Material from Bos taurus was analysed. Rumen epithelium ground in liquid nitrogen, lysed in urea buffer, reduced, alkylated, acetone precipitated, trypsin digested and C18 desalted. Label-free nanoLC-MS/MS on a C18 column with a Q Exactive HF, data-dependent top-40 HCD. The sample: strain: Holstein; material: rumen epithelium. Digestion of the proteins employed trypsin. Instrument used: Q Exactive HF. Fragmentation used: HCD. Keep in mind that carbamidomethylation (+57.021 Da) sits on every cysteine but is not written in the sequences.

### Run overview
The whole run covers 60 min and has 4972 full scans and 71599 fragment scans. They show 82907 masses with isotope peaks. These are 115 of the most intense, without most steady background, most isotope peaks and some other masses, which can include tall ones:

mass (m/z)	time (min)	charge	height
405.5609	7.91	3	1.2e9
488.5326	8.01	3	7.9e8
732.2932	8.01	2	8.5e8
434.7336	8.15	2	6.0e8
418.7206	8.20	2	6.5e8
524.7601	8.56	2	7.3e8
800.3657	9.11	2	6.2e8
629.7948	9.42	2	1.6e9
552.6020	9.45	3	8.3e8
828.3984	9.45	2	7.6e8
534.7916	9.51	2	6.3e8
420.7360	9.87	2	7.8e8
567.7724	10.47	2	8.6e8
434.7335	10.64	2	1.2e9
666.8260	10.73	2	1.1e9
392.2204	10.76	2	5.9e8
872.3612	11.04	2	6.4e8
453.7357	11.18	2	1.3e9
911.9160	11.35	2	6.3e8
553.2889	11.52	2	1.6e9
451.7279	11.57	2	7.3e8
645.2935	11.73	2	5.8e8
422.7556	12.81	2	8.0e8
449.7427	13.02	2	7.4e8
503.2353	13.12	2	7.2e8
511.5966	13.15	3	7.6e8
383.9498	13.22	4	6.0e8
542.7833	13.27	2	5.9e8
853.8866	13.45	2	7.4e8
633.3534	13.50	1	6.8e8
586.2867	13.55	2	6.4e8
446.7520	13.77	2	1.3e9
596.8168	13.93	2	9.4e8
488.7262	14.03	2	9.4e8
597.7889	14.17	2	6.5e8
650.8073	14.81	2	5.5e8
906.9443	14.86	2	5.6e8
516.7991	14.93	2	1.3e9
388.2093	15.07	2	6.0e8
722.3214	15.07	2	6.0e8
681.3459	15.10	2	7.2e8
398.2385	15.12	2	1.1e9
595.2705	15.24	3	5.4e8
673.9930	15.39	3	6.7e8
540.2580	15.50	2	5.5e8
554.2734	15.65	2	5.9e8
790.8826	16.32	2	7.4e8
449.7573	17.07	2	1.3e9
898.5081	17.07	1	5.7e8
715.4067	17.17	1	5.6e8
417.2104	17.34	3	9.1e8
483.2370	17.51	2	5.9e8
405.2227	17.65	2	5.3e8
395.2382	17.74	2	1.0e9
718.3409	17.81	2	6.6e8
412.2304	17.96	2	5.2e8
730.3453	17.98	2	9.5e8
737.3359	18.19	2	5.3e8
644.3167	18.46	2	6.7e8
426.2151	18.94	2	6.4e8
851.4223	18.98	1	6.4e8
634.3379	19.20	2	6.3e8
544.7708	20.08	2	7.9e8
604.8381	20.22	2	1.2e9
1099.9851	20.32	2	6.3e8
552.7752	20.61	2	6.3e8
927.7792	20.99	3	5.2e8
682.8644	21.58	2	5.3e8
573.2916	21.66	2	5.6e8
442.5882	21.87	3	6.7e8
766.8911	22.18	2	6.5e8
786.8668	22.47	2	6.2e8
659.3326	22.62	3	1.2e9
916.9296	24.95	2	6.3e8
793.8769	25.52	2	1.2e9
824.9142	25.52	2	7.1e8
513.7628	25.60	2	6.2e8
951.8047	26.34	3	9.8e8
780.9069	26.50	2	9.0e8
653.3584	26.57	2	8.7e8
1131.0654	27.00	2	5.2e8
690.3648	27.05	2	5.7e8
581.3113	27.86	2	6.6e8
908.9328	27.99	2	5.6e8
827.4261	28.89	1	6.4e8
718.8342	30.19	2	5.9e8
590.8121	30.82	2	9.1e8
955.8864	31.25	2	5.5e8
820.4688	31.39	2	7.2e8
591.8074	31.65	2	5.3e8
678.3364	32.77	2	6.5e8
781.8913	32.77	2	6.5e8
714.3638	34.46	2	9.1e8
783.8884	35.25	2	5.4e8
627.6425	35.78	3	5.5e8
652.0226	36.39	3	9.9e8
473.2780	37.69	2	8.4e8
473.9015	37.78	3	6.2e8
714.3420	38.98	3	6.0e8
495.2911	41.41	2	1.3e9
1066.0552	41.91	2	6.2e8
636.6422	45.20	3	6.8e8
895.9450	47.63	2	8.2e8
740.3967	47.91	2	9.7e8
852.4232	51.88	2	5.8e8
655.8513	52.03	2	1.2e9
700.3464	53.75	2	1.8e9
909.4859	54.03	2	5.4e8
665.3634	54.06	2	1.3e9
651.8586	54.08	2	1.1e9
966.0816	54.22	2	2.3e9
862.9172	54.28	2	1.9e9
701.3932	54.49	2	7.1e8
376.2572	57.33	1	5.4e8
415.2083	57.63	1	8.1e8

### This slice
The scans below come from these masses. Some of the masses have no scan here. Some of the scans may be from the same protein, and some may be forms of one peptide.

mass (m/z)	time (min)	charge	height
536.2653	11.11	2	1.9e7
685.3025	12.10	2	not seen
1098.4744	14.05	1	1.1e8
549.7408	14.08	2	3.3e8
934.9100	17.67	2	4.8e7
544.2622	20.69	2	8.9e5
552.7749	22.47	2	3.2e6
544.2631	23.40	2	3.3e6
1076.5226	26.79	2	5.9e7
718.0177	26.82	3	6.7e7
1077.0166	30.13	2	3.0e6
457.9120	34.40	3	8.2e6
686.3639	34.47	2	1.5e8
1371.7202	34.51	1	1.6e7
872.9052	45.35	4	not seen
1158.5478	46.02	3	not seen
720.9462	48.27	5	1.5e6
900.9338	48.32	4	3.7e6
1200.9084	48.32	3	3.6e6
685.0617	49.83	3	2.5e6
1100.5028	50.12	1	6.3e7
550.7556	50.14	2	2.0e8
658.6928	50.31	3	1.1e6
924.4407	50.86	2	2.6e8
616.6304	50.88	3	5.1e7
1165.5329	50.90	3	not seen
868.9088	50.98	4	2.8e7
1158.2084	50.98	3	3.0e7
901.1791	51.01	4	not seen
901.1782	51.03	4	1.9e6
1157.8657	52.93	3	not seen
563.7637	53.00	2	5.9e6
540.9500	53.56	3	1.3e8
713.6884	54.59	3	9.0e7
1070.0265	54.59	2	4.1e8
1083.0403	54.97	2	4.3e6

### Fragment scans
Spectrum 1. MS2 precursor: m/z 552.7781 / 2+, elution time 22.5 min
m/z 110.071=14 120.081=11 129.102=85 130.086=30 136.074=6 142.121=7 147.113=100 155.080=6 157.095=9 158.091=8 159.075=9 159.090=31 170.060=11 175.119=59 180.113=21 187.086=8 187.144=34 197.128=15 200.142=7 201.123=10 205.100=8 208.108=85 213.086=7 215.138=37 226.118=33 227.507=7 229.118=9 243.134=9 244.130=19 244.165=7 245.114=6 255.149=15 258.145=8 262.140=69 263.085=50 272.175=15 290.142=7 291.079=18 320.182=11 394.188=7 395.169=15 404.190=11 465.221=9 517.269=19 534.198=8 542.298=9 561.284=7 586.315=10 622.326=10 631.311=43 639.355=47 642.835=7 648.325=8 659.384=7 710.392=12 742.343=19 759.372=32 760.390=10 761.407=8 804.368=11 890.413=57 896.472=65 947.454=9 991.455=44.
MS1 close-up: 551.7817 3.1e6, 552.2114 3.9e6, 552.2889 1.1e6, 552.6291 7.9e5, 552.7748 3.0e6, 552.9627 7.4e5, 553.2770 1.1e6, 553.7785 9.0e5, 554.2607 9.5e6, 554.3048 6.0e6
Best candidate: LTMQNLNDR, 50%; or ITMQNLNDR, 50%
Leucine and isoleucine cannot be told apart here.
Protein: KRT15 protein (KRT15, Q17QL7) (or a close relative)
Peak annotations under the best match: y_1-17 = 158.091 | y_1 = 175.119 | a_2 = 187.144 | b_2-18 = 197.128 | b_2 = 215.138 | y_2 = 290.142 | y_3 = 404.190 | y_4 = 517.269 | y_5 = 631.311 | y_6-17 = 742.343 | y_6 = 759.372 | y_7 = 890.413 | y_8 = 991.455

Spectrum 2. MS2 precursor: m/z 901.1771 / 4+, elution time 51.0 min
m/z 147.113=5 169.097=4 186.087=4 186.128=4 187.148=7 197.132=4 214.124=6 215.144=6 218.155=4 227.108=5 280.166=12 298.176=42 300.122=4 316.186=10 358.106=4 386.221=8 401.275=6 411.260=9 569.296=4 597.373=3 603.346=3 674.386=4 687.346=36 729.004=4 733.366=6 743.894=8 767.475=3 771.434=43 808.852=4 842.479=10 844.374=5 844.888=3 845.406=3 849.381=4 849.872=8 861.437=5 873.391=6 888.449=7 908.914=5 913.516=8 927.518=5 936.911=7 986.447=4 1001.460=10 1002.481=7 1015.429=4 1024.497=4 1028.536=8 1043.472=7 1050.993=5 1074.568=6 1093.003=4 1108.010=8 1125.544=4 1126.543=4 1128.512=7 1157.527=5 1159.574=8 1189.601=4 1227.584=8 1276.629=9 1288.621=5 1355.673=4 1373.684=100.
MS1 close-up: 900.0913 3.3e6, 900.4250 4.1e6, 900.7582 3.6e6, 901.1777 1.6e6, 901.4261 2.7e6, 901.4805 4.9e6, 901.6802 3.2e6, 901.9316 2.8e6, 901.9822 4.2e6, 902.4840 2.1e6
Best candidate: KN(deam)HEEEMKEFSNQLAGQVNVEMDAAPAVDLTR, 45%; or KNHEEEMKEFSN(deam)QLAGQVNVEMDAAPAVDLTR, 35%; or KNHEEEMKEFSNQ(deam)LAGQVNVEMDAAPAVDLTR, 5%; or other, 15%
Localization is not certain.
Protein: KRT15 protein (KRT15, Q17QL7)
Peak annotations under the best match: y_7^2 = 386.221 | y_5 = 603.346 | y_6 = 674.386 | y_7 = 771.434 | y_8 = 842.479 | b_14^2 = 873.391 | b_15^2 = 908.914 | y_9 = 913.516 | b_17^2 = 1001.460 | y_10 = 1028.536 | b_18^2 = 1050.993 | b_19^2 = 1108.010 | b_20^2 = 1157.527 | y_11 = 1159.574 | y_12 = 1288.621

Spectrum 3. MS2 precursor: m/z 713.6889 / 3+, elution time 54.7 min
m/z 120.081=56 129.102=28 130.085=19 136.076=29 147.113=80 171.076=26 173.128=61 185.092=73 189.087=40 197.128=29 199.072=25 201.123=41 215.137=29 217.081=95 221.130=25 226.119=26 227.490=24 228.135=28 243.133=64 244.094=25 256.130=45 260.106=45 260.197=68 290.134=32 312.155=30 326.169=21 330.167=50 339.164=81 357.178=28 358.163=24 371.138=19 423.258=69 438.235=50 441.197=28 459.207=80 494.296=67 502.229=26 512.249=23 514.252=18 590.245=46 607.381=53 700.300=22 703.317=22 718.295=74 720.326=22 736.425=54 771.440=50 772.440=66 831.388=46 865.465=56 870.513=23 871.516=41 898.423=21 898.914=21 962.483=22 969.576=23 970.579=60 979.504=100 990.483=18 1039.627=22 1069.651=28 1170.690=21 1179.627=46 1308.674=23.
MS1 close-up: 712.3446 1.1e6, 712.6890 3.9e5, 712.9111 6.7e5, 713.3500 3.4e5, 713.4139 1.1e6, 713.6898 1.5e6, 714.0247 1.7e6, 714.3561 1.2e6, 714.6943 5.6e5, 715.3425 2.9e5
Best candidate: TDLEMQIESLNEELAYLK, 99%
Protein: KRT15 protein (KRT15, Q17QL7)
Peak annotations: y_1-18 = 129.102 | y_1-17 = 130.085 | Imm-Y = 136.076 | y_1 = 147.113 | SL-28 internal = 173.128 | a_2 = 189.087 | b_2-18 = 199.072 | SL internal = 201.123 | LE-28 internal = 215.137 | b_2 = 217.081 | LN internal = 228.135 | LE internal = 243.133 | NE internal = 244.094 | MQ internal = 260.106 | y_2 = 260.197 | b_3-18 = 312.155 | b_3 = 330.167 | LNE-18 internal = 339.164 | LNE internal = 357.178 | DLE internal = 358.163 | y_3 = 423.258 | b_4-18 = 441.197 | b_4 = 459.207 | y_4 = 494.296 | LEMQ internal = 502.229 | b_5 = 590.245 | y_5 = 607.381 | b_6-18 = 700.300 | b_6 = 718.295 | y_6 = 736.425 | b_7 = 831.388 | y_7 = 865.465 | y_8-17 = 962.483 | y_8 = 979.504 | y_10 = 1179.627 | y_11 = 1308.674

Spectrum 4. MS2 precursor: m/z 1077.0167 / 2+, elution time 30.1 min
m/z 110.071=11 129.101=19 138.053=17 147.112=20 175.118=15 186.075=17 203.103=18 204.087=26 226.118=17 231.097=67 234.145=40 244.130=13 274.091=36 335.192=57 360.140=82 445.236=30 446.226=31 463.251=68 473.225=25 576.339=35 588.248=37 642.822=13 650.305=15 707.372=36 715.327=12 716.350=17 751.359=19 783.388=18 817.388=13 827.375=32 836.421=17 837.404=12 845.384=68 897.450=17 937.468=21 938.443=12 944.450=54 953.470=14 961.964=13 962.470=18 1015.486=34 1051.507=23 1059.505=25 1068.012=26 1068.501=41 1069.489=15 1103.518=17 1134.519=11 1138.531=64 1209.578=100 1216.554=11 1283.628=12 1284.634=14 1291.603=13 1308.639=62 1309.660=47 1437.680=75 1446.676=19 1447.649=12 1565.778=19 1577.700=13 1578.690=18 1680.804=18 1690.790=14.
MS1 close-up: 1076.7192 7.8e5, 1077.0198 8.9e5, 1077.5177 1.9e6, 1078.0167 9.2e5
Best candidate: TEELN(deam)KEVASNTEMIQTSK, 99%
Protein: KRT15 protein (KRT15, Q17QL7)
Peak annotations: y_1-18 = 129.101 | y_1 = 147.112 | a_2 = 203.103 | b_2 = 231.097 | y_2 = 234.145 | N(deam)K internal = 244.130 | y_3 = 335.192 | b_3 = 360.140 | y_4-18 = 445.236 | y_4-17 = 446.226 | y_4 = 463.251 | b_4 = 473.225 | y_5 = 576.339 | b_5 = 588.248 | b_12-18^2 = 650.305 | y_6 = 707.372 | b_13-17^2 = 715.327 | b_6 = 716.350 | y_14^2 = 783.388 | a_7 = 817.388 | b_7-18 = 827.375 | y_7 = 836.421 | b_7 = 845.384 | y_16^2 = 897.450 | y_8 = 937.468 | b_8 = 944.450 | y_17-17^2 = 953.470 | y_17^2 = 961.964 | y_17^2 isotope = 962.470 | b_9 = 1015.486 | y_9 = 1051.507 | prec-18^2 = 1068.012 | prec-17^2 = 1068.501 | y_10 = 1138.531 | y_11 = 1209.578 | b_11 = 1216.554 | y_12-17 = 1291.603 | y_12 = 1308.639 | y_13 = 1437.680 | b_13 = 1446.676 | y_14 = 1565.778 | b_14 = 1577.700 | b_14 isotope = 1578.690 | y_15 = 1680.804 | b_15 = 1690.790

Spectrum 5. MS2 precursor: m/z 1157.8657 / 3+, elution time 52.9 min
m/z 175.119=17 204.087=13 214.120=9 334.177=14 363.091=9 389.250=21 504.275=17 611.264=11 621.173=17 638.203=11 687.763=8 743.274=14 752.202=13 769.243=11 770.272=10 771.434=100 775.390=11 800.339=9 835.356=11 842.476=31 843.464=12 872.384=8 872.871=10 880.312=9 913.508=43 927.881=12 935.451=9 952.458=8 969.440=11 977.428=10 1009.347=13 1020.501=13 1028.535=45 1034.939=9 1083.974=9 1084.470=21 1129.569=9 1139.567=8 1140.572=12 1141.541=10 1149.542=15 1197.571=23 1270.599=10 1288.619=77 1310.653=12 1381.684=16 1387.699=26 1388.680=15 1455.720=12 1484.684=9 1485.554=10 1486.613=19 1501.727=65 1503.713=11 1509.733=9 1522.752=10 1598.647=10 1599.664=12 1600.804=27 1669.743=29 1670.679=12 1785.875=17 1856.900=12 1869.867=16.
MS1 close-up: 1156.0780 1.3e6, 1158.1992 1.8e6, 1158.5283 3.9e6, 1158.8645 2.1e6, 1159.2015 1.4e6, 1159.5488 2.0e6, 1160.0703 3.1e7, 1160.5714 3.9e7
Best candidate: N(-nh3)H(ox)EEEMKEFSNQLAGQVNVEMDAAPAVDLTR, 50%; or N(-nh3)HEEEM(ox)KEFSNQLAGQVNVEMDAAPAVDLTR, 15%; or other, 35%
Localization is not certain.
Protein: KRT15 protein (KRT15, Q17QL7), if the peptide is right
Peak annotations under the best match: y_1 = 175.119 | VN internal = 214.120 | b_3-17 = 363.091 | y_3 = 389.250 | y_4 = 504.275 | b_5-17 = 621.173 | b_5 = 638.203 | b_11^2 = 687.763 | b_12-17^2 = 743.274 | b_6 = 769.243 | y_7 = 771.434 | y_8 = 842.476 | b_7-17 = 880.312 | y_9 = 913.508 | b_16-17^2 = 927.881 | b_17-17^2 = 977.428 | b_8-17 = 1009.347 | y_10 = 1028.535 | b_19-17^2 = 1083.974 | b_19-17^2 isotope = 1084.470 | y_22-17^2 = 1141.541 | y_12-18 = 1270.599 | y_12 = 1288.619 | y_13 = 1387.699 | b_12-17 = 1485.554 | y_14 = 1501.727 | b_13-17 = 1598.647 | b_13-17 isotope = 1599.664 | y_15 = 1600.804 | y_17 = 1785.875 | y_18 = 1856.900

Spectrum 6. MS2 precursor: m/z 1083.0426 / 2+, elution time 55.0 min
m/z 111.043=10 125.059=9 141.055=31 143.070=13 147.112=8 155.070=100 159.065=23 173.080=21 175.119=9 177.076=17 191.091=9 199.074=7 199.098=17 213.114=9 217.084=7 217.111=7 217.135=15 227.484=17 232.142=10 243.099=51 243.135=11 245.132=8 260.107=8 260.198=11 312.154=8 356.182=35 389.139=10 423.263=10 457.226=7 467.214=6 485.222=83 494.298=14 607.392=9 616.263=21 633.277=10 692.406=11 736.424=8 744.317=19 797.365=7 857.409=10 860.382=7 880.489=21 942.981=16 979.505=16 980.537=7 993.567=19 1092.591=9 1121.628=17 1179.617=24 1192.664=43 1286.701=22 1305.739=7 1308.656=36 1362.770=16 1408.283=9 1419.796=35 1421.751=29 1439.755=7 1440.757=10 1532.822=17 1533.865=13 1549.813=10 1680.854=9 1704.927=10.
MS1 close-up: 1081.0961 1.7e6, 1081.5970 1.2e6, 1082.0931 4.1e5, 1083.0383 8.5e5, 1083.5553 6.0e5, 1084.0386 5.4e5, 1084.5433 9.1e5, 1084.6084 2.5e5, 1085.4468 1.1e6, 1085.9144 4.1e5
Relative to scan 3, the neutral mass is about 26.03 Da heavier. Shared peaks include that scan's y_2, y_3, y_4, y_5, y_6, y_8, y_10 and y_11. Moved by the same mass: scan 3's b_2 to 243.099, b_4 to 485.222, b_5 to 616.263, b_6 to 744.317, b_7 to 857.409.
Best candidate: (+26)-TDLEMQIESLNEELAYLK, 85%; or other, 15%
Protein: KRT15 protein (KRT15, Q17QL7)
Peak annotations: y_1 = 147.112 | b_2 = 243.099 | y_2 = 260.198 | b_3 = 356.182 | y_3 = 423.263 | b_4-18 = 467.214 | b_4 = 485.222 | y_4 = 494.298 | y_5 = 607.392 | b_5 = 616.263 | y_6 = 736.424 | b_6 = 744.317 | b_7 = 857.409 | y_8 = 979.505 | y_9 = 1092.591 | y_10 = 1179.617 | y_11 = 1308.656 | y_12 = 1421.751 | y_13 = 1549.813 | y_14 = 1680.854

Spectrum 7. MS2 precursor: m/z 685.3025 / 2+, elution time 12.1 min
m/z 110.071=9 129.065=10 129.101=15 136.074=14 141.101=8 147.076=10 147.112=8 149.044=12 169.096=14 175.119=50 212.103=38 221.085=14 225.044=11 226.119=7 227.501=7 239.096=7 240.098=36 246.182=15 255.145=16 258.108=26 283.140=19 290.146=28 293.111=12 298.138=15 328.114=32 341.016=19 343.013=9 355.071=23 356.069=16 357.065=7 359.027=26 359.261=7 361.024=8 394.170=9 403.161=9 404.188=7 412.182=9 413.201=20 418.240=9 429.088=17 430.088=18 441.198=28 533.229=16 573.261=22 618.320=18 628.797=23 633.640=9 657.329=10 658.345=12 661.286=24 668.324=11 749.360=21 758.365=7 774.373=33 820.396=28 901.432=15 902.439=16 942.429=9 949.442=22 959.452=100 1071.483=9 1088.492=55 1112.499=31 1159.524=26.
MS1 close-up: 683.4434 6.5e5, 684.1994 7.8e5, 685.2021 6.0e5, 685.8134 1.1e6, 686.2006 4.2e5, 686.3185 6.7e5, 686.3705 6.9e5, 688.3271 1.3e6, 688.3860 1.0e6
Best candidate: EQYEAMAEKN(deam)R, 99%
Protein: KRT15 protein (KRT15, Q17QL7)
Peak annotations: Imm-Y = 136.074 | y_1 = 175.119 | b_2-18 = 240.098 | b_2 = 258.108 | y_2 = 290.146 | b_3-18 = 403.161 | y_3 = 418.240 | y_5 = 618.320 | y_6 = 749.360 | y_7 = 820.396 | y_8 = 949.442 | y_9 = 1112.499

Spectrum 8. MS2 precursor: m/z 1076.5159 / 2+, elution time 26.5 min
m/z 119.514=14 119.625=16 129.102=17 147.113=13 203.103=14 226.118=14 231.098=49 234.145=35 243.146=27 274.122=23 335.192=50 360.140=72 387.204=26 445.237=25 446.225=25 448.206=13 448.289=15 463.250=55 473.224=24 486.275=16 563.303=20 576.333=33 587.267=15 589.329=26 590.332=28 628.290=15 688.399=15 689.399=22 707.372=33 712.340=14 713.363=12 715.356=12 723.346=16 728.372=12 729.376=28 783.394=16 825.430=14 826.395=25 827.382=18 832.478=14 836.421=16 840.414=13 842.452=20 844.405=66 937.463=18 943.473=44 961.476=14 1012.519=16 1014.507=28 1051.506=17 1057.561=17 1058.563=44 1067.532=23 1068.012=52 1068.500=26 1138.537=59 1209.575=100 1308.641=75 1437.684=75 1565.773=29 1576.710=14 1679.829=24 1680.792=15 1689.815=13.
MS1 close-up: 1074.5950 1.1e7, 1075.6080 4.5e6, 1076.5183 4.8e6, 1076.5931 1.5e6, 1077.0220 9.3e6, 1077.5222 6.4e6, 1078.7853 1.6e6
Relative to scan 4, this peptide measures about 1.00 Da lighter. Recurring here: that scan's y_8, y_9, y_10, y_11, y_12, y_13, y_14 and y_14^2. Moved by the same mass, divided by the ion's charge: scan 4's b_6 to 715.356, b_9 to 1014.507, b_14 to 1576.710, y_15 to 1679.829, y_17^2 to 961.476.
Best candidate: TEELNKEVASNTEMIQTSK, 90%
Protein: KRT15 protein (KRT15, Q17QL7)
Peak annotations: y_1-18 = 129.102 | y_1 = 147.113 | a_2 = 203.103 | b_2 = 231.098 | y_2 = 234.145 | NK internal = 243.146 | y_3 = 335.192 | b_3 = 360.140 | y_4-18 = 445.237 | y_4-17 = 446.225 | y_4 = 463.250 | b_4 = 473.224 | y_5 = 576.333 | b_5 = 587.267 | y_6 = 707.372 | b_6 = 715.356 | b_13^2 = 723.346 | y_14^2 = 783.394 | b_7-18 = 826.395 | b_7-17 = 827.382 | y_7 = 836.421 | y_15^2 = 840.414 | b_7 = 844.405 | y_8 = 937.463 | b_8 = 943.473 | y_17^2 = 961.476 | b_9 = 1014.507 | y_9 = 1051.506 | prec-17^2 = 1068.012 | y_10 = 1138.537 | y_11 = 1209.575 | y_12 = 1308.641 | y_13 = 1437.684 | y_14 = 1565.773 | b_14 = 1576.710 | y_15 = 1679.829

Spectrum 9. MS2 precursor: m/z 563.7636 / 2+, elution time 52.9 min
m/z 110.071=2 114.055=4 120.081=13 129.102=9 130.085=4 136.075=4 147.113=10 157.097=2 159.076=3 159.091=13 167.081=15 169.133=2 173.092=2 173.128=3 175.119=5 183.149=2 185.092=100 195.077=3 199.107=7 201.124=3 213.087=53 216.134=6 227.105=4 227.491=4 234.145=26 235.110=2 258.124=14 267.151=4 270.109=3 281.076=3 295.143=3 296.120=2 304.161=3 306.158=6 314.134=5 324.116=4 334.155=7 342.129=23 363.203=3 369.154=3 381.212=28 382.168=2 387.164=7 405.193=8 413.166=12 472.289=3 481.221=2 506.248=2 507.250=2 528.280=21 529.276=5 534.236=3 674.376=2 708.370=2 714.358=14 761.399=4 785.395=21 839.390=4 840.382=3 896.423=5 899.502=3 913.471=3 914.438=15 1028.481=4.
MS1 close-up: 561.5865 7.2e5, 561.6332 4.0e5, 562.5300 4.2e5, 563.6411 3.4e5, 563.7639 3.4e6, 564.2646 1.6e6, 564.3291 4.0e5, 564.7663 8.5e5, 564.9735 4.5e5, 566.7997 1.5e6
Best candidate: (+26)-DAEAWFFSK, 75%; or other, 25%
Protein: KRT15 protein (KRT15, Q17QL7), if the peptide is right
Peak annotations: a_1 = 114.055 | Imm-F = 120.081 | y_1-18 = 129.102 | y_1-17 = 130.085 | y_1 = 147.113 | Imm-W = 159.091 | a_2 = 185.092 | b_2-18 = 195.077 | b_2 = 213.087 | y_2-18 = 216.134 | y_2 = 234.145 | AW internal = 258.124 | FF internal = 295.143 | WF-28 internal = 306.158 | a_3 = 314.134 | b_3-18 = 324.116 | WF internal = 334.155 | b_3 = 342.129 | y_3-18 = 363.203 | EAW-18 internal = 369.154 | y_3 = 381.212 | EAW internal = 387.164 | AWF internal = 405.193 | b_4 = 413.166 | WFF internal = 481.221 | y_4 = 528.280 | EAWF internal = 534.236 | y_5 = 714.358 | y_6 = 785.395 | y_7-18 = 896.423 | y_7 = 914.438

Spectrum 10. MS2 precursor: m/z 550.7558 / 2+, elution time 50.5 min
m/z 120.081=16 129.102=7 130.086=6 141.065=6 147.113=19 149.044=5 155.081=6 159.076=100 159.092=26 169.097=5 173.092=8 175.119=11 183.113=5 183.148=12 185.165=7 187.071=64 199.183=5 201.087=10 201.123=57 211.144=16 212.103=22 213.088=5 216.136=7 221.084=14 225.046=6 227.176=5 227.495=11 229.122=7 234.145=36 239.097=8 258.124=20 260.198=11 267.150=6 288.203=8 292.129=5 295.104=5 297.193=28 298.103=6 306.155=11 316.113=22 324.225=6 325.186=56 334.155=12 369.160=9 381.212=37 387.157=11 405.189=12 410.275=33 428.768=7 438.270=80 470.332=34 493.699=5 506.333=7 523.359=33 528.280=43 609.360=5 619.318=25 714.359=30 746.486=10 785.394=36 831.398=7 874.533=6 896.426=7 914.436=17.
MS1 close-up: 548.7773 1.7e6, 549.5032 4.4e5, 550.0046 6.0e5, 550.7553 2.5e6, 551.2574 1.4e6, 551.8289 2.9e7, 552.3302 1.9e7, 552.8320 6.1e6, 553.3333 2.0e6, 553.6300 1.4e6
Best candidate: DAEAWFFSK, 99%
Protein: KRT15 protein (KRT15, Q17QL7)
Peak annotations: Imm-F = 120.081 | y_1-18 = 129.102 | y_1-17 = 130.086 | y_1 = 147.113 | a_2 = 159.076 | Imm-W = 159.092 | AE-28 internal = 173.092 | b_2 = 187.071 | AE internal = 201.087 | y_2-18 = 216.136 | y_2 = 234.145 | AW internal = 258.124 | b_3-18 = 298.103 | b_3 = 316.113 | WF internal = 334.155 | y_3 = 381.212 | AWF internal = 405.189 | y_4 = 528.280 | y_5 = 714.359 | y_6 = 785.394 | y_7-18 = 896.426 | y_7 = 914.436

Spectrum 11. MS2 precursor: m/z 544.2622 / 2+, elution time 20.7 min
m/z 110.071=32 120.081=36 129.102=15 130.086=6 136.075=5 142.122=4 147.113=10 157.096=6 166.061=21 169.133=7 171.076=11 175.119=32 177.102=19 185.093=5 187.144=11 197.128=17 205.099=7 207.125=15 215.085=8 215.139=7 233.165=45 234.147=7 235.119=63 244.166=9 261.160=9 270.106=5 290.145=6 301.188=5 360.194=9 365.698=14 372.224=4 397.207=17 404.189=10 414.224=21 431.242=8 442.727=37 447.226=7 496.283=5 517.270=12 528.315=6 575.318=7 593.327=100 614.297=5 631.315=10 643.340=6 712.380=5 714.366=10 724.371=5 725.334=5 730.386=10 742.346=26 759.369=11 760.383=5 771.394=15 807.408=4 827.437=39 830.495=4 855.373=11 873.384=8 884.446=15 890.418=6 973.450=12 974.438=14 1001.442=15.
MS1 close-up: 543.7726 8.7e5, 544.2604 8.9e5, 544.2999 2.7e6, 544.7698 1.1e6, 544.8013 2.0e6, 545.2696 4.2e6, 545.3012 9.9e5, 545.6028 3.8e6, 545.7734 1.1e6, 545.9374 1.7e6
Best candidate: LTMQ(-nh3)NLNDR, 35%; or ITMQ(-nh3)NLNDR, 35%; or LTMQN(-nh3)LNDR, 5%; or other, 25%
Protein: KRT15 protein (KRT15, Q17QL7) (or a close relative), if the peptide is right
Peak annotations under the best match: y_1 = 175.119 | a_2 = 187.144 | b_2-18 = 197.128 | b_2 = 215.139 | y_2 = 290.145 | y_3 = 404.189 | y_4 = 517.270 | y_5 = 631.315 | y_6 = 742.346 | y_7-18 = 855.373 | y_7 = 873.384 | y_8 = 974.438

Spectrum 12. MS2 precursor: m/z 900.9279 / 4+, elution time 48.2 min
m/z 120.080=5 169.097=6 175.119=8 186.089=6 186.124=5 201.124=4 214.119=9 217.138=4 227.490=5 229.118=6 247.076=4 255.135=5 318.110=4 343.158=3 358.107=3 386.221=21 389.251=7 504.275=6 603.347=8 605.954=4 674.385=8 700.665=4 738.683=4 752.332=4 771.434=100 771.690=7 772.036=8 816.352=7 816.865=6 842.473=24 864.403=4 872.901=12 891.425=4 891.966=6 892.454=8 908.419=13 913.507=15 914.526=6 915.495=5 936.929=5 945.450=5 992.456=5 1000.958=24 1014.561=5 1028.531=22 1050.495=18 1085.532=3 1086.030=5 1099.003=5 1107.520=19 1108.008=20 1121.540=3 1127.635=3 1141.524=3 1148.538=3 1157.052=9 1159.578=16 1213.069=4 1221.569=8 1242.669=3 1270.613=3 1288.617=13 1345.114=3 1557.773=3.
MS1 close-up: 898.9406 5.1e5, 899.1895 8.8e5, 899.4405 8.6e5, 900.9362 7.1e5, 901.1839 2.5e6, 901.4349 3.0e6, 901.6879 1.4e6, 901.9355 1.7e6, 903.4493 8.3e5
Best candidate: KNHEEEMKEFSNQLAGQVNVEMDAAPAVDLTR, 99%
Protein: KRT15 protein (KRT15, Q17QL7)
Peak annotations: Imm-F = 120.080 | AP internal = 169.097 | y_1 = 175.119 | GQ internal = 186.089 | y_3-18^2 = 186.124 | VE-28 internal = 201.124 | VN internal = 214.119 | VE internal = 229.118 | MD internal = 247.076 | MDA internal = 318.110 | NVE internal = 343.158 | y_7^2 = 386.221 | y_3 = 389.251 | y_4 = 504.275 | y_5 = 603.347 | b_15^3 = 605.954 | y_6 = 674.385 | b_18^3 = 700.665 | b_19^3 = 738.683 | b_12^2 = 752.332 | y_7 = 771.434 | b_13^2 = 816.352 | y_8 = 842.473 | b_14^2 = 872.901 | b_15^2 = 908.419 | y_9 = 913.507 | b_16^2 = 936.929 | b_17-17^2 = 992.456 | b_17^2 = 1000.958 | y_10 = 1028.531 | b_18^2 = 1050.495 | b_19-17^2 = 1099.003 | b_19^2 = 1107.520 | b_20-17^2 = 1148.538 | b_20^2 = 1157.052 | y_11 = 1159.578 | b_21-17^2 = 1213.069 | b_21^2 = 1221.569 | y_12-18 = 1270.613 | y_12 = 1288.617

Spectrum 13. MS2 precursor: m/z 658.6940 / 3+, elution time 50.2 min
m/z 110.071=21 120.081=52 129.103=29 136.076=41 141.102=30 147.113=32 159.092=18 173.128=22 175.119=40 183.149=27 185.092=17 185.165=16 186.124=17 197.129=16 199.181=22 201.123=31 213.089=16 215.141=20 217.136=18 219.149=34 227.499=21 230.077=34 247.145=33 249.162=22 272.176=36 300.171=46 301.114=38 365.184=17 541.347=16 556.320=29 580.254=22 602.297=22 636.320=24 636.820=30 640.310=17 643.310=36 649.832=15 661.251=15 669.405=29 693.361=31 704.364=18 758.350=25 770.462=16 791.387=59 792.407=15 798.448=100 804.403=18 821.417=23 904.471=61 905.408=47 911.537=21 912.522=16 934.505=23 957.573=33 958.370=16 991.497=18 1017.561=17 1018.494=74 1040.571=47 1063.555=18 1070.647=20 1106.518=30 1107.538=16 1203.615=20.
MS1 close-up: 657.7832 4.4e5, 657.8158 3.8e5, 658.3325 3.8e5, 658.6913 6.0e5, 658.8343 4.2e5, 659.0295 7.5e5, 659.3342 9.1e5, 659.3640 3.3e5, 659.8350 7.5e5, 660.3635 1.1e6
Best candidate: RTLQGLEIELQSQLSMK, 50%; or RTIQGLEIELQSQLSMK, 50%
Leucine and isoleucine cannot be told apart here.
Protein: KRT15 protein (KRT15, Q17QL7)
Peak annotations under the best match: y_1-18 = 129.103 | y_1 = 147.113 | b_3^2 = 186.124 | y_3 = 365.184 | b_5 = 556.320 | b_6 = 669.405 | y_6 = 693.361 | b_7 = 798.448 | y_7-17 = 804.403 | y_7 = 821.417 | b_8 = 911.537 | y_8 = 934.505 | b_9 = 1040.571 | y_9 = 1063.555
Probably co-isolated: DNALLSAIEESR, charge 2, m/z 659.34; its peaks: y_1 = 175.119 | b_2 = 230.077 | b_3 = 301.114 | y_7 = 791.387 | y_8 = 904.471 | y_9 = 1017.561

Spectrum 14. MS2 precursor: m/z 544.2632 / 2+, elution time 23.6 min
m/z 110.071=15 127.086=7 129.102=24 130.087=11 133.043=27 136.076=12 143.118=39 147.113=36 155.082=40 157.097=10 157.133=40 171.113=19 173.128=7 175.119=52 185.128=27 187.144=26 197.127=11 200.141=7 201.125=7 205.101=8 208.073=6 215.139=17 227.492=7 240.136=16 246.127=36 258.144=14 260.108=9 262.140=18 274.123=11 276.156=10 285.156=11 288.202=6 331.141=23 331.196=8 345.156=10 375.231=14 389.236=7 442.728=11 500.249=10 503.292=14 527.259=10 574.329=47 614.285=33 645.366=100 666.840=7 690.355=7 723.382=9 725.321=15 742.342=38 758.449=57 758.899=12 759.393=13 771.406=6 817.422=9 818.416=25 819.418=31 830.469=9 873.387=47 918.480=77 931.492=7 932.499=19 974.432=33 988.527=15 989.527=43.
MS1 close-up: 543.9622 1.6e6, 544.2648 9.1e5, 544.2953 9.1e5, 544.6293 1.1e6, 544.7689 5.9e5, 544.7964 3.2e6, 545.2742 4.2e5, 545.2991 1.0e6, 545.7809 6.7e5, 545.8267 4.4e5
Best candidate: LTMQNLN(-nh3)DR, 35%; or ITMQNLN(-nh3)DR, 35%; or LTMQN(-nh3)LNDR, 5%; or other, 25%
Protein: KRT15 protein (KRT15, Q17QL7) (or a close relative), if the peptide is right
Peak annotations under the best match: y_1 = 175.119 | a_2 = 187.144 | b_2-18 = 197.127 | b_2 = 215.139 | y_4 = 500.249 | y_5 = 614.285 | y_6-17 = 725.321 | y_6 = 742.342 | y_7 = 873.387 | y_8 = 974.432

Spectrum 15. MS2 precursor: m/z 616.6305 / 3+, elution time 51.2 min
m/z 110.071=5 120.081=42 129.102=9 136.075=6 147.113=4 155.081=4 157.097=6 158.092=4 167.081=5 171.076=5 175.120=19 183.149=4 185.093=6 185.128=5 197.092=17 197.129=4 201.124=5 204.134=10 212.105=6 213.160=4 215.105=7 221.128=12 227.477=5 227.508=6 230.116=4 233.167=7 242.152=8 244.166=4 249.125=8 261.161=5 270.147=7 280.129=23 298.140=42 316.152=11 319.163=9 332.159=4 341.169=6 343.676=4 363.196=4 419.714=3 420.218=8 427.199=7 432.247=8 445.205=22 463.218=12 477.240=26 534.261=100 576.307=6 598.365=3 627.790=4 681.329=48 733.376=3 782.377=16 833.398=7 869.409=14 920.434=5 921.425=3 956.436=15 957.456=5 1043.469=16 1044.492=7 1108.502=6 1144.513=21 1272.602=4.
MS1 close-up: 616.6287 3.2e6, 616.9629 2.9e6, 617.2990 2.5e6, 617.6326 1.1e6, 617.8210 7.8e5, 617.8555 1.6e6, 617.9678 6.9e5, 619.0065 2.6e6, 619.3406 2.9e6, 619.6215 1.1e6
Best candidate: (ac)-ATTFLQTSSSTFGGGSTR, 99%
Protein: KRT15 protein (KRT15, Q17QL7)
Peak annotations: Imm-F = 120.081 | y_1-17 = 158.092 | y_1 = 175.120 | b_2-18 = 197.092 | b_2 = 215.105 | y_5-18^2 = 230.116 | FL internal = 261.161 | b_3-18 = 298.140 | b_3 = 316.152 | y_7-18^2 = 332.159 | y_7^2 = 341.169 | y_3 = 363.196 | y_4 = 420.218 | b_4-18 = 445.205 | b_4 = 463.218 | y_5 = 477.240 | y_6 = 534.261 | b_5 = 576.307 | y_13-18^2 = 627.790 | y_7 = 681.329 | y_8 = 782.377 | y_9 = 869.409 | y_10 = 956.436 | y_11 = 1043.469 | y_12 = 1144.513 | y_13 = 1272.602

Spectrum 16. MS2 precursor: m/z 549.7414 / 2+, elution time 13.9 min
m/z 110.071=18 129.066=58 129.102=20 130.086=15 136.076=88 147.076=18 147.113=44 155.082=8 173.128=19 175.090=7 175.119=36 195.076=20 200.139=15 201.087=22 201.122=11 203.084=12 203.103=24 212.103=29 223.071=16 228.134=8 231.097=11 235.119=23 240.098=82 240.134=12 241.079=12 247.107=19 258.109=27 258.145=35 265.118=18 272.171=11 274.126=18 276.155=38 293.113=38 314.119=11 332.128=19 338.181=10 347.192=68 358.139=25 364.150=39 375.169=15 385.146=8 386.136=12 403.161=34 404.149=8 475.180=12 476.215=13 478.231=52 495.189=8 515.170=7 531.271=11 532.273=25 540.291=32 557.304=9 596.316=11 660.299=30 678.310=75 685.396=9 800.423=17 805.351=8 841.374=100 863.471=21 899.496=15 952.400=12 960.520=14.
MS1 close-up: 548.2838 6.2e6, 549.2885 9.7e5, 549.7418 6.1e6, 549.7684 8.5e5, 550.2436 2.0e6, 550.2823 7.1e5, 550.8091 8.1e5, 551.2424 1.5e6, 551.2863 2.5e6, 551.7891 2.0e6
Relative to scan 7, the neutral mass is about 271.12 Da lighter. The peaks in common include scan 7's b_2. Moved by the same mass: that scan's y_3 to 147.113 (y_1 here), y_5 to 347.192 (y_3 here), y_6 to 478.231 (y_4 here), y_8 to 678.310 (y_6 here), y_9 to 841.374 (y_7 here).
Best candidate: EQYEAMAEK, 99%
Protein: KRT15 protein (KRT15, Q17QL7)
Peak annotations: y_1-18 = 129.102 | y_1-17 = 130.086 | Imm-Y = 136.076 | y_1 = 147.113 | AM-28 internal = 175.090 | EA internal = 201.087 | AM internal = 203.084 | b_2-18 = 240.098 | b_2-17 = 241.079 | b_2 = 258.109 | y_2-18 = 258.145 | YE-28 internal = 265.118 | y_2 = 276.155 | YE internal = 293.113 | EAM-18 internal = 314.119 | EAM internal = 332.128 | y_3 = 347.192 | YEA internal = 364.150 | b_3-18 = 403.161 | b_3-17 = 404.149 | y_8-18^2 = 476.215 | y_4 = 478.231 | YEAM internal = 495.189 | y_6-18 = 660.299 | y_6 = 678.310 | y_7 = 841.374 | y_8-17 = 952.400

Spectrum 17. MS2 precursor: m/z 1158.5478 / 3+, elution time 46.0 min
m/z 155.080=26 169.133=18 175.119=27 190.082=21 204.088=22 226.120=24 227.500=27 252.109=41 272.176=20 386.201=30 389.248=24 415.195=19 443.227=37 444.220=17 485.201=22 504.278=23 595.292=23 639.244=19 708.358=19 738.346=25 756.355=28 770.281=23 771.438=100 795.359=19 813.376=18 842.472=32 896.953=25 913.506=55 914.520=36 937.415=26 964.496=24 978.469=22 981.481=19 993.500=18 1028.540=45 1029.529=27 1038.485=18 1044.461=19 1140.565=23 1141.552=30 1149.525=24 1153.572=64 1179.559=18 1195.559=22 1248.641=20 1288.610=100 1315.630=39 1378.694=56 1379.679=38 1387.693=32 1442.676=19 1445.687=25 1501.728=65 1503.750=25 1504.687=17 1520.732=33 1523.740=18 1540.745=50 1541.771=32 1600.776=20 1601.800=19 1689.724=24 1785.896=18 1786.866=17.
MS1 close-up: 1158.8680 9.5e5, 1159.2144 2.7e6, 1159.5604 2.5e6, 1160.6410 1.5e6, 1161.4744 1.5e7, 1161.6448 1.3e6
Best candidate: NHEEEMKEFSNQLAGQVNVEMDAAPAVDLTR via the M+1 peak, 50%; or NHEEEMKEFSN(deam)QLAGQVNVEMDAAPAVDLTR, 25%; or NHEEEMKEFSNQLAGQ(deam)VNVEMDAAPAVDLTR, 10%; or other, 15%
Protein: KRT15 protein (KRT15, Q17QL7)
Peak annotations under the best match: y_1 = 175.119 | b_2 = 252.109 | y_3 = 389.248 | SNQL internal = 443.227 | y_4 = 504.278 | b_5 = 639.244 | b_6 = 770.281 | y_7 = 771.438 | y_8 = 842.472 | y_9 = 913.506 | y_10 = 1028.540 | y_11-18 = 1141.552 | y_12 = 1288.610 | y_13 = 1387.693 | y_14 = 1501.728 | y_15 = 1600.776 | y_17 = 1785.896

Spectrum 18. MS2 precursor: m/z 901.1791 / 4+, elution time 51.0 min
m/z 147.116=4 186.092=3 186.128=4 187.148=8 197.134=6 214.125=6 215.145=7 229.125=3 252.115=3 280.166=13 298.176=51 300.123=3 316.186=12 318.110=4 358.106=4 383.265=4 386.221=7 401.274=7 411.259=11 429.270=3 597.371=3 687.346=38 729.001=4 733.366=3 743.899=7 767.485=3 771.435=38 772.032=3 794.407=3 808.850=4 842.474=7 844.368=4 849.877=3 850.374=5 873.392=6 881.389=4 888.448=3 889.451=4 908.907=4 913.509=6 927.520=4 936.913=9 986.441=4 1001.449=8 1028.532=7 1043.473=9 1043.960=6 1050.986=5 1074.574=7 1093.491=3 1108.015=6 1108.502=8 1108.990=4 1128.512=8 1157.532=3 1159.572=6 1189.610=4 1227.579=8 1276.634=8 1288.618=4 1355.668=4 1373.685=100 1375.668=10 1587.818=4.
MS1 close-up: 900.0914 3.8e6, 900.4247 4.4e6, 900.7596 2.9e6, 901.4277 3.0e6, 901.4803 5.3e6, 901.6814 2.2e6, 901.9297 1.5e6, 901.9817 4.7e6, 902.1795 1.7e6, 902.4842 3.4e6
Best candidate: KN(deam)HEEEMKEFSNQLAGQVNVEMDAAPAVDLTR, 35%; or KNHEEEMKEFSN(deam)QLAGQVNVEMDAAPAVDLTR, 30%; or KNHEEEMKEFSNQ(deam)LAGQVNVEMDAAPAVDLTR, 5%; or other, 30%
Localization is not certain.
Protein: KRT15 protein (KRT15, Q17QL7), if the peptide is right
Peak annotations under the best match: y_7^2 = 386.221 | y_7 = 771.435 | b_20^3 = 772.032 | y_8 = 842.474 | b_14^2 = 873.392 | b_15^2 = 908.907 | y_9 = 913.509 | b_17^2 = 1001.449 | y_10 = 1028.532 | b_18^2 = 1050.986 | b_19^2 = 1108.015 | b_20^2 = 1157.532 | y_11 = 1159.572 | y_12 = 1288.618

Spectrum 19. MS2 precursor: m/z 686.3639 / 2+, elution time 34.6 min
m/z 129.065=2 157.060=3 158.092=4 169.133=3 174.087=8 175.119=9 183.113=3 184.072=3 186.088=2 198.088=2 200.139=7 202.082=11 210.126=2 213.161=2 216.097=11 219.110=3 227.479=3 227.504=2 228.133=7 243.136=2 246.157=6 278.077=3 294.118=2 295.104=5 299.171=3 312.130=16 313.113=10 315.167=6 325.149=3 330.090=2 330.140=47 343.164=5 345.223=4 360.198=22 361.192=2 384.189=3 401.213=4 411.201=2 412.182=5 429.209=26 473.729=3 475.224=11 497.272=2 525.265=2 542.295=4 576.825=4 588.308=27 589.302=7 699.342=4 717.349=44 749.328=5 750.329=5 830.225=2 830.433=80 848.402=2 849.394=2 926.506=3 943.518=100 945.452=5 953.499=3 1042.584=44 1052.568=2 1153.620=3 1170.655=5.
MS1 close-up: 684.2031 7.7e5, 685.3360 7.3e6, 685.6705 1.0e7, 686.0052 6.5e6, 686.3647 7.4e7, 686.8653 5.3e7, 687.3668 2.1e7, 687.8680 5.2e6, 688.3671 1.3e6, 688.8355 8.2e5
Best candidate: NSQVILEIDNAR, 99%
Protein: KRT15 protein (KRT15, Q17QL7)
Peak annotations: y_1-17 = 158.092 | a_2 = 174.087 | y_1 = 175.119 | b_2-18 = 184.072 | NA internal = 186.088 | SQ-18 internal = 198.088 | QV-28 internal = 200.139 | b_2 = 202.082 | VI internal = 213.161 | SQ internal = 216.097 | QV internal = 228.133 | y_2 = 246.157 | b_3-18 = 312.130 | b_3-17 = 313.113 | SQV internal = 315.167 | b_3 = 330.140 | y_3 = 360.198 | a_4 = 401.213 | b_4-18 = 411.201 | b_4-17 = 412.182 | b_4 = 429.209 | y_4 = 475.224 | b_5-17 = 525.265 | b_5 = 542.295 | y_10-18^2 = 576.825 | y_5 = 588.308 | y_6-18 = 699.342 | y_6 = 717.349 | y_7 = 830.433 | y_8 = 943.518 | y_9 = 1042.584 | y_10-17 = 1153.620 | y_10 = 1170.655

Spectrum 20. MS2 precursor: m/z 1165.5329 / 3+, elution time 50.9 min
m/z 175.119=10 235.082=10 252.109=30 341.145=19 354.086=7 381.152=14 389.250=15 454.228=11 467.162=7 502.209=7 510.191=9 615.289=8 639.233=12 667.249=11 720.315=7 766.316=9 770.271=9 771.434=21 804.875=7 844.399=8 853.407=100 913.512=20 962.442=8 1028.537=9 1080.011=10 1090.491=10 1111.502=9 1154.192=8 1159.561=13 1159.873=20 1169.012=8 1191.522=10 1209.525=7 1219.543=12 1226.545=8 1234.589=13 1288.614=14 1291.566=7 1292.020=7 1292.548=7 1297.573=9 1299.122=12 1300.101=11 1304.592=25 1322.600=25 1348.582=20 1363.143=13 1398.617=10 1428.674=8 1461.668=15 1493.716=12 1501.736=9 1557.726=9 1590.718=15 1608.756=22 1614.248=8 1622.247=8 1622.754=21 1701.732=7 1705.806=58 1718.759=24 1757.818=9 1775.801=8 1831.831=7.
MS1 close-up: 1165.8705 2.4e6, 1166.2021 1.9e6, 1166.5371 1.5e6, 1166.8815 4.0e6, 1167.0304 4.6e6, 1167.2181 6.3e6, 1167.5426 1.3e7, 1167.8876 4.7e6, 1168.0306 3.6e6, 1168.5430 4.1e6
Best candidate: unidentified

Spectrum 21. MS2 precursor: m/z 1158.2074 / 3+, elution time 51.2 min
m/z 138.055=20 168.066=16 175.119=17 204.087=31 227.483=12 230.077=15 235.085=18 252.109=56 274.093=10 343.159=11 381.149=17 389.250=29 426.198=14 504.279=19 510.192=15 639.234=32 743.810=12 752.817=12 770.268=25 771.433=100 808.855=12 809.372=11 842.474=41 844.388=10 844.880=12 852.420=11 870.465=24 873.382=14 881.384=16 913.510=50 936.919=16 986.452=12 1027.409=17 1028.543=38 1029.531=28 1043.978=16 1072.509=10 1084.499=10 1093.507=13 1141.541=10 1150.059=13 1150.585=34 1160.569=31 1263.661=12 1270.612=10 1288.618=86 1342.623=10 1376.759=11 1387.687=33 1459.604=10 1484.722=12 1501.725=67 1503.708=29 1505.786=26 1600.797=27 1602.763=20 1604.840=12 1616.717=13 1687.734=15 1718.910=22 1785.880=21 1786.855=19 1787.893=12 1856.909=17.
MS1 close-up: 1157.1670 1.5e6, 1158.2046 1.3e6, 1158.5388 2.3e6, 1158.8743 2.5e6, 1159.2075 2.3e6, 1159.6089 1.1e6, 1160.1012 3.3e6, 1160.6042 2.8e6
Compared with scan 12, this peptide measures about 128.08 Da lighter. The peaks in common include that scan's y_1, y_3, y_4, y_7, y_8, y_9, y_10 and y_12. Moved by the same mass, divided by the ion's charge: scan 12's b_14^2 to 808.855 (b_13^2 here), b_15^2 to 844.388 (b_14^2 here), b_17^2 to 936.919 (b_16^2 here), b_18^2 to 986.452 (b_17^2 here).
Best candidate: NHEEEMKEFSNQLAGQVNVEMDAAPAVDLTR, 99%
Protein: KRT15 protein (KRT15, Q17QL7)
Peak annotations: y_1 = 175.119 | b_2-17 = 235.085 | b_2 = 252.109 | NVE internal = 343.159 | b_3 = 381.149 | y_3 = 389.250 | y_4 = 504.279 | b_4 = 510.192 | b_5 = 639.234 | b_12-17^2 = 743.810 | b_6 = 770.268 | y_7 = 771.433 | b_13^2 = 808.855 | y_8 = 842.474 | b_14^2 = 844.388 | y_9 = 913.510 | b_16^2 = 936.919 | b_17^2 = 986.452 | b_8 = 1027.409 | y_10 = 1028.543 | b_19-17^2 = 1084.499 | y_22-17^2 = 1141.541 | y_22^2 = 1150.059 | y_12-18 = 1270.612 | y_12 = 1288.618 | y_13 = 1387.687 | y_14-17 = 1484.722 | y_14 = 1501.725 | y_15 = 1600.797 | y_29-17^2 = 1602.763 | b_13 = 1616.717 | b_14 = 1687.734 | y_17 = 1785.880 | y_18 = 1856.909

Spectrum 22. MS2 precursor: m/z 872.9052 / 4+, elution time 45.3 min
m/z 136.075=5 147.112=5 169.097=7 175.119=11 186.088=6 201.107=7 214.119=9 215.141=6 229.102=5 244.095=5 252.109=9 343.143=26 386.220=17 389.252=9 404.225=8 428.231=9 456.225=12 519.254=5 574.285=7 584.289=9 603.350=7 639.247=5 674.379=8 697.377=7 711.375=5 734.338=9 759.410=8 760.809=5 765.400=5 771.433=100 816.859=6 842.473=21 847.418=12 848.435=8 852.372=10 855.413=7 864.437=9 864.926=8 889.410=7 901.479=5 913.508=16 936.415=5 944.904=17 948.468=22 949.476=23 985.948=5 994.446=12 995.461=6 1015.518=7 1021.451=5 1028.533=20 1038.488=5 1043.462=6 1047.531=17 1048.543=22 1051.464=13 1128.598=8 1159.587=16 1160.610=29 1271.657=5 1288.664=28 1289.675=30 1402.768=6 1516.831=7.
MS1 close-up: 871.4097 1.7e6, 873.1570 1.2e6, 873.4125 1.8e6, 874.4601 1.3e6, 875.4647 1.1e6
Relative to scan 21, the neutral mass is about 15.99 Da heavier. Recurring here: scan 21's b_2, b_5, y_1, y_3, y_7, y_8, y_9 and y_10. Moved by the same mass, divided by the ion's charge: that scan's b_13^2 to 816.859, b_14^2 to 852.372, b_16^2 to 944.904, b_17^2 to 994.446.
Best candidate: NHEEEM(ox)KEFSNQLAGQVNVEMDAAPAVDLTR, 99%
Protein: KRT15 protein (KRT15, Q17QL7)
Peak annotations: AP internal = 169.097 | y_1 = 175.119 | GQ internal = 186.088 | VN internal = 214.119 | b_2 = 252.109 | y_7^2 = 386.220 | y_3 = 389.252 | y_5 = 603.350 | b_5 = 639.247 | y_6 = 674.379 | b_19^3 = 734.338 | y_7 = 771.433 | b_13^2 = 816.859 | y_8 = 842.473 | b_14^2 = 852.372 | y_16^2 = 864.926 | y_9 = 913.508 | b_16-17^2 = 936.415 | b_16^2 = 944.904 | b_17-17^2 = 985.948 | b_17^2 = 994.446 | y_10 = 1028.533 | b_18^2 = 1051.464 | y_11 = 1159.587

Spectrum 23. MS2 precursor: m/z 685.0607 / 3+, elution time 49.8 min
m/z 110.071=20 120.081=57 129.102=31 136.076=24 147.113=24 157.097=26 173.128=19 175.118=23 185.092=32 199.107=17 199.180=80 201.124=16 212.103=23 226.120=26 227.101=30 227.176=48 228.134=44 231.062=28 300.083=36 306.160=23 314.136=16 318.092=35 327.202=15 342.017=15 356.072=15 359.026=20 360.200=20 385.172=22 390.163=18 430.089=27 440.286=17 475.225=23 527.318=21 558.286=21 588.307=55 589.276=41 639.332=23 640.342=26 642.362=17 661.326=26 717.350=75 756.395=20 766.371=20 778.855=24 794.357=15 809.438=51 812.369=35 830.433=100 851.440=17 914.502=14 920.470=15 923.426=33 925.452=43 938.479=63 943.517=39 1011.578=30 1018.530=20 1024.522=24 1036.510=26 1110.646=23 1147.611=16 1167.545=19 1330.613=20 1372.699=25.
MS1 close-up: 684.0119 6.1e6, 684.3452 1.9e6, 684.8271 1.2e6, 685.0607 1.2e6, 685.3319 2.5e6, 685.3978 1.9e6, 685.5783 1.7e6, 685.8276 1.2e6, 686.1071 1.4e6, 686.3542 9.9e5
Compared with scan 19, the neutral mass is about 681.45 Da heavier. Shared peaks include that scan's y_1, y_3, y_4, y_5, y_6, y_7 and y_8. Moved by the same mass: that scan's b_3 to 1011.578 (b_10 here), b_4 to 1110.646 (b_11 here).
Best candidate: ILAAAIKN(deam)SQVILEIDNAR, 80%; or ILAAAIKNSQ(deam)VILEIDNAR, 15%
Localization is not certain.
Protein: KRT15 protein (KRT15, Q17QL7)
Peak annotations under the best match: y_1 = 175.118 | a_2 = 199.180 | b_2 = 227.176 | LAAA internal = 327.202 | y_3 = 360.200 | b_5 = 440.286 | y_4 = 475.225 | y_5 = 588.307 | y_6 = 717.350 | y_7 = 830.433 | y_8 = 943.517 | b_10 = 1011.578 | b_11 = 1110.646 | y_12 = 1372.699

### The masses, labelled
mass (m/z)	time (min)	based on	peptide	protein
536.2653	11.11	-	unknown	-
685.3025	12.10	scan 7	EQYEAMAEKN(deam)R	KRT15
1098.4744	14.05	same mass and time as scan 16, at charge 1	EQYEAMAEK	KRT15
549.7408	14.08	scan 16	EQYEAMAEK	KRT15
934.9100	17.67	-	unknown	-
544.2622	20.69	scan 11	LTMQ(-nh3)NLNDR (only a guess)	KRT15 (or a close relative), if the peptide is right
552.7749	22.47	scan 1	LTMQNLNDR (I or L uncertain)	KRT15 (or a close relative)
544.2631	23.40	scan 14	LTMQNLN(-nh3)DR (only a guess)	KRT15 (or a close relative), if the peptide is right
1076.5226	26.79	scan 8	TEELNKEVASNTEMIQTSK	KRT15
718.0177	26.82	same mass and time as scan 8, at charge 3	TEELNKEVASNTEMIQTSK	KRT15
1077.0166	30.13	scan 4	TEELN(deam)KEVASNTEMIQTSK	KRT15
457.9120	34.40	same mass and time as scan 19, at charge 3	NSQVILEIDNAR	KRT15
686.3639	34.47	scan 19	NSQVILEIDNAR	KRT15
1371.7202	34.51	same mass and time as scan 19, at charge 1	NSQVILEIDNAR	KRT15
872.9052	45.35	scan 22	NHEEEM(ox)KEFSNQLAGQVNVEMDAAPAVDLTR	KRT15
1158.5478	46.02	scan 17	NHEEEMKEFSNQLAGQVNVEMDAAPAVDLTR via the M+1 peak (modification uncertain)	KRT15
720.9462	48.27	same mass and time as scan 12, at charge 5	KNHEEEMKEFSNQLAGQVNVEMDAAPAVDLTR	KRT15
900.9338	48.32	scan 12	KNHEEEMKEFSNQLAGQVNVEMDAAPAVDLTR	KRT15
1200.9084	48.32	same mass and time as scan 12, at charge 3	KNHEEEMKEFSNQLAGQVNVEMDAAPAVDLTR	KRT15
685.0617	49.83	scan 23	ILAAAIKN(deam)SQVILEIDNAR (site uncertain)	KRT15
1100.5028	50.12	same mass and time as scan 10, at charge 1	DAEAWFFSK	KRT15
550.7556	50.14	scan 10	DAEAWFFSK	KRT15
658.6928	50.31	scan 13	RTLQGLEIELQSQLSMK (I or L uncertain)	KRT15
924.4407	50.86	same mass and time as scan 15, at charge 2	(ac)-ATTFLQTSSSTFGGGSTR	KRT15
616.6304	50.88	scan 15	(ac)-ATTFLQTSSSTFGGGSTR	KRT15
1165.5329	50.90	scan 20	unknown	-
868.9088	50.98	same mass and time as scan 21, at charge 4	NHEEEMKEFSNQLAGQVNVEMDAAPAVDLTR	KRT15
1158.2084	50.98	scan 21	NHEEEMKEFSNQLAGQVNVEMDAAPAVDLTR	KRT15
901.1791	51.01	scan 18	KN(deam)HEEEMKEFSNQLAGQVNVEMDAAPAVDLTR (only a guess)	KRT15, if the peptide is right
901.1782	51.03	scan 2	KN(deam)HEEEMKEFSNQLAGQVNVEMDAAPAVDLTR (site uncertain)	KRT15
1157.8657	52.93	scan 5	N(-nh3)H(ox)EEEMKEFSNQLAGQVNVEMDAAPAVDLTR (uncertain)	KRT15, if the peptide is right
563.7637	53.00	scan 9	(+26)-DAEAWFFSK (uncertain)	KRT15, if the peptide is right
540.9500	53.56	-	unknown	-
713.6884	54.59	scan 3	TDLEMQIESLNEELAYLK	KRT15
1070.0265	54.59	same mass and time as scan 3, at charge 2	TDLEMQIESLNEELAYLK	KRT15
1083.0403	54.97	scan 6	(+26)-TDLEMQIESLNEELAYLK	KRT15

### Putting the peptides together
- Scans 1, 2, 3, 4, 6, 7, 8, 10, 12, 13, 15, 16, 17, 19, 21, 22 and 23: 12 peptides of KRT15 protein (KRT15, Q17QL7). These scans cover residues 2-19, 105-113, 165-183, 222-271, 278-288, 290-317 and 325-341 of its 453 residues. 1 of the peptides could also come from a close relative. Scans 5, 9, 11, 14 and 18 may belong here too.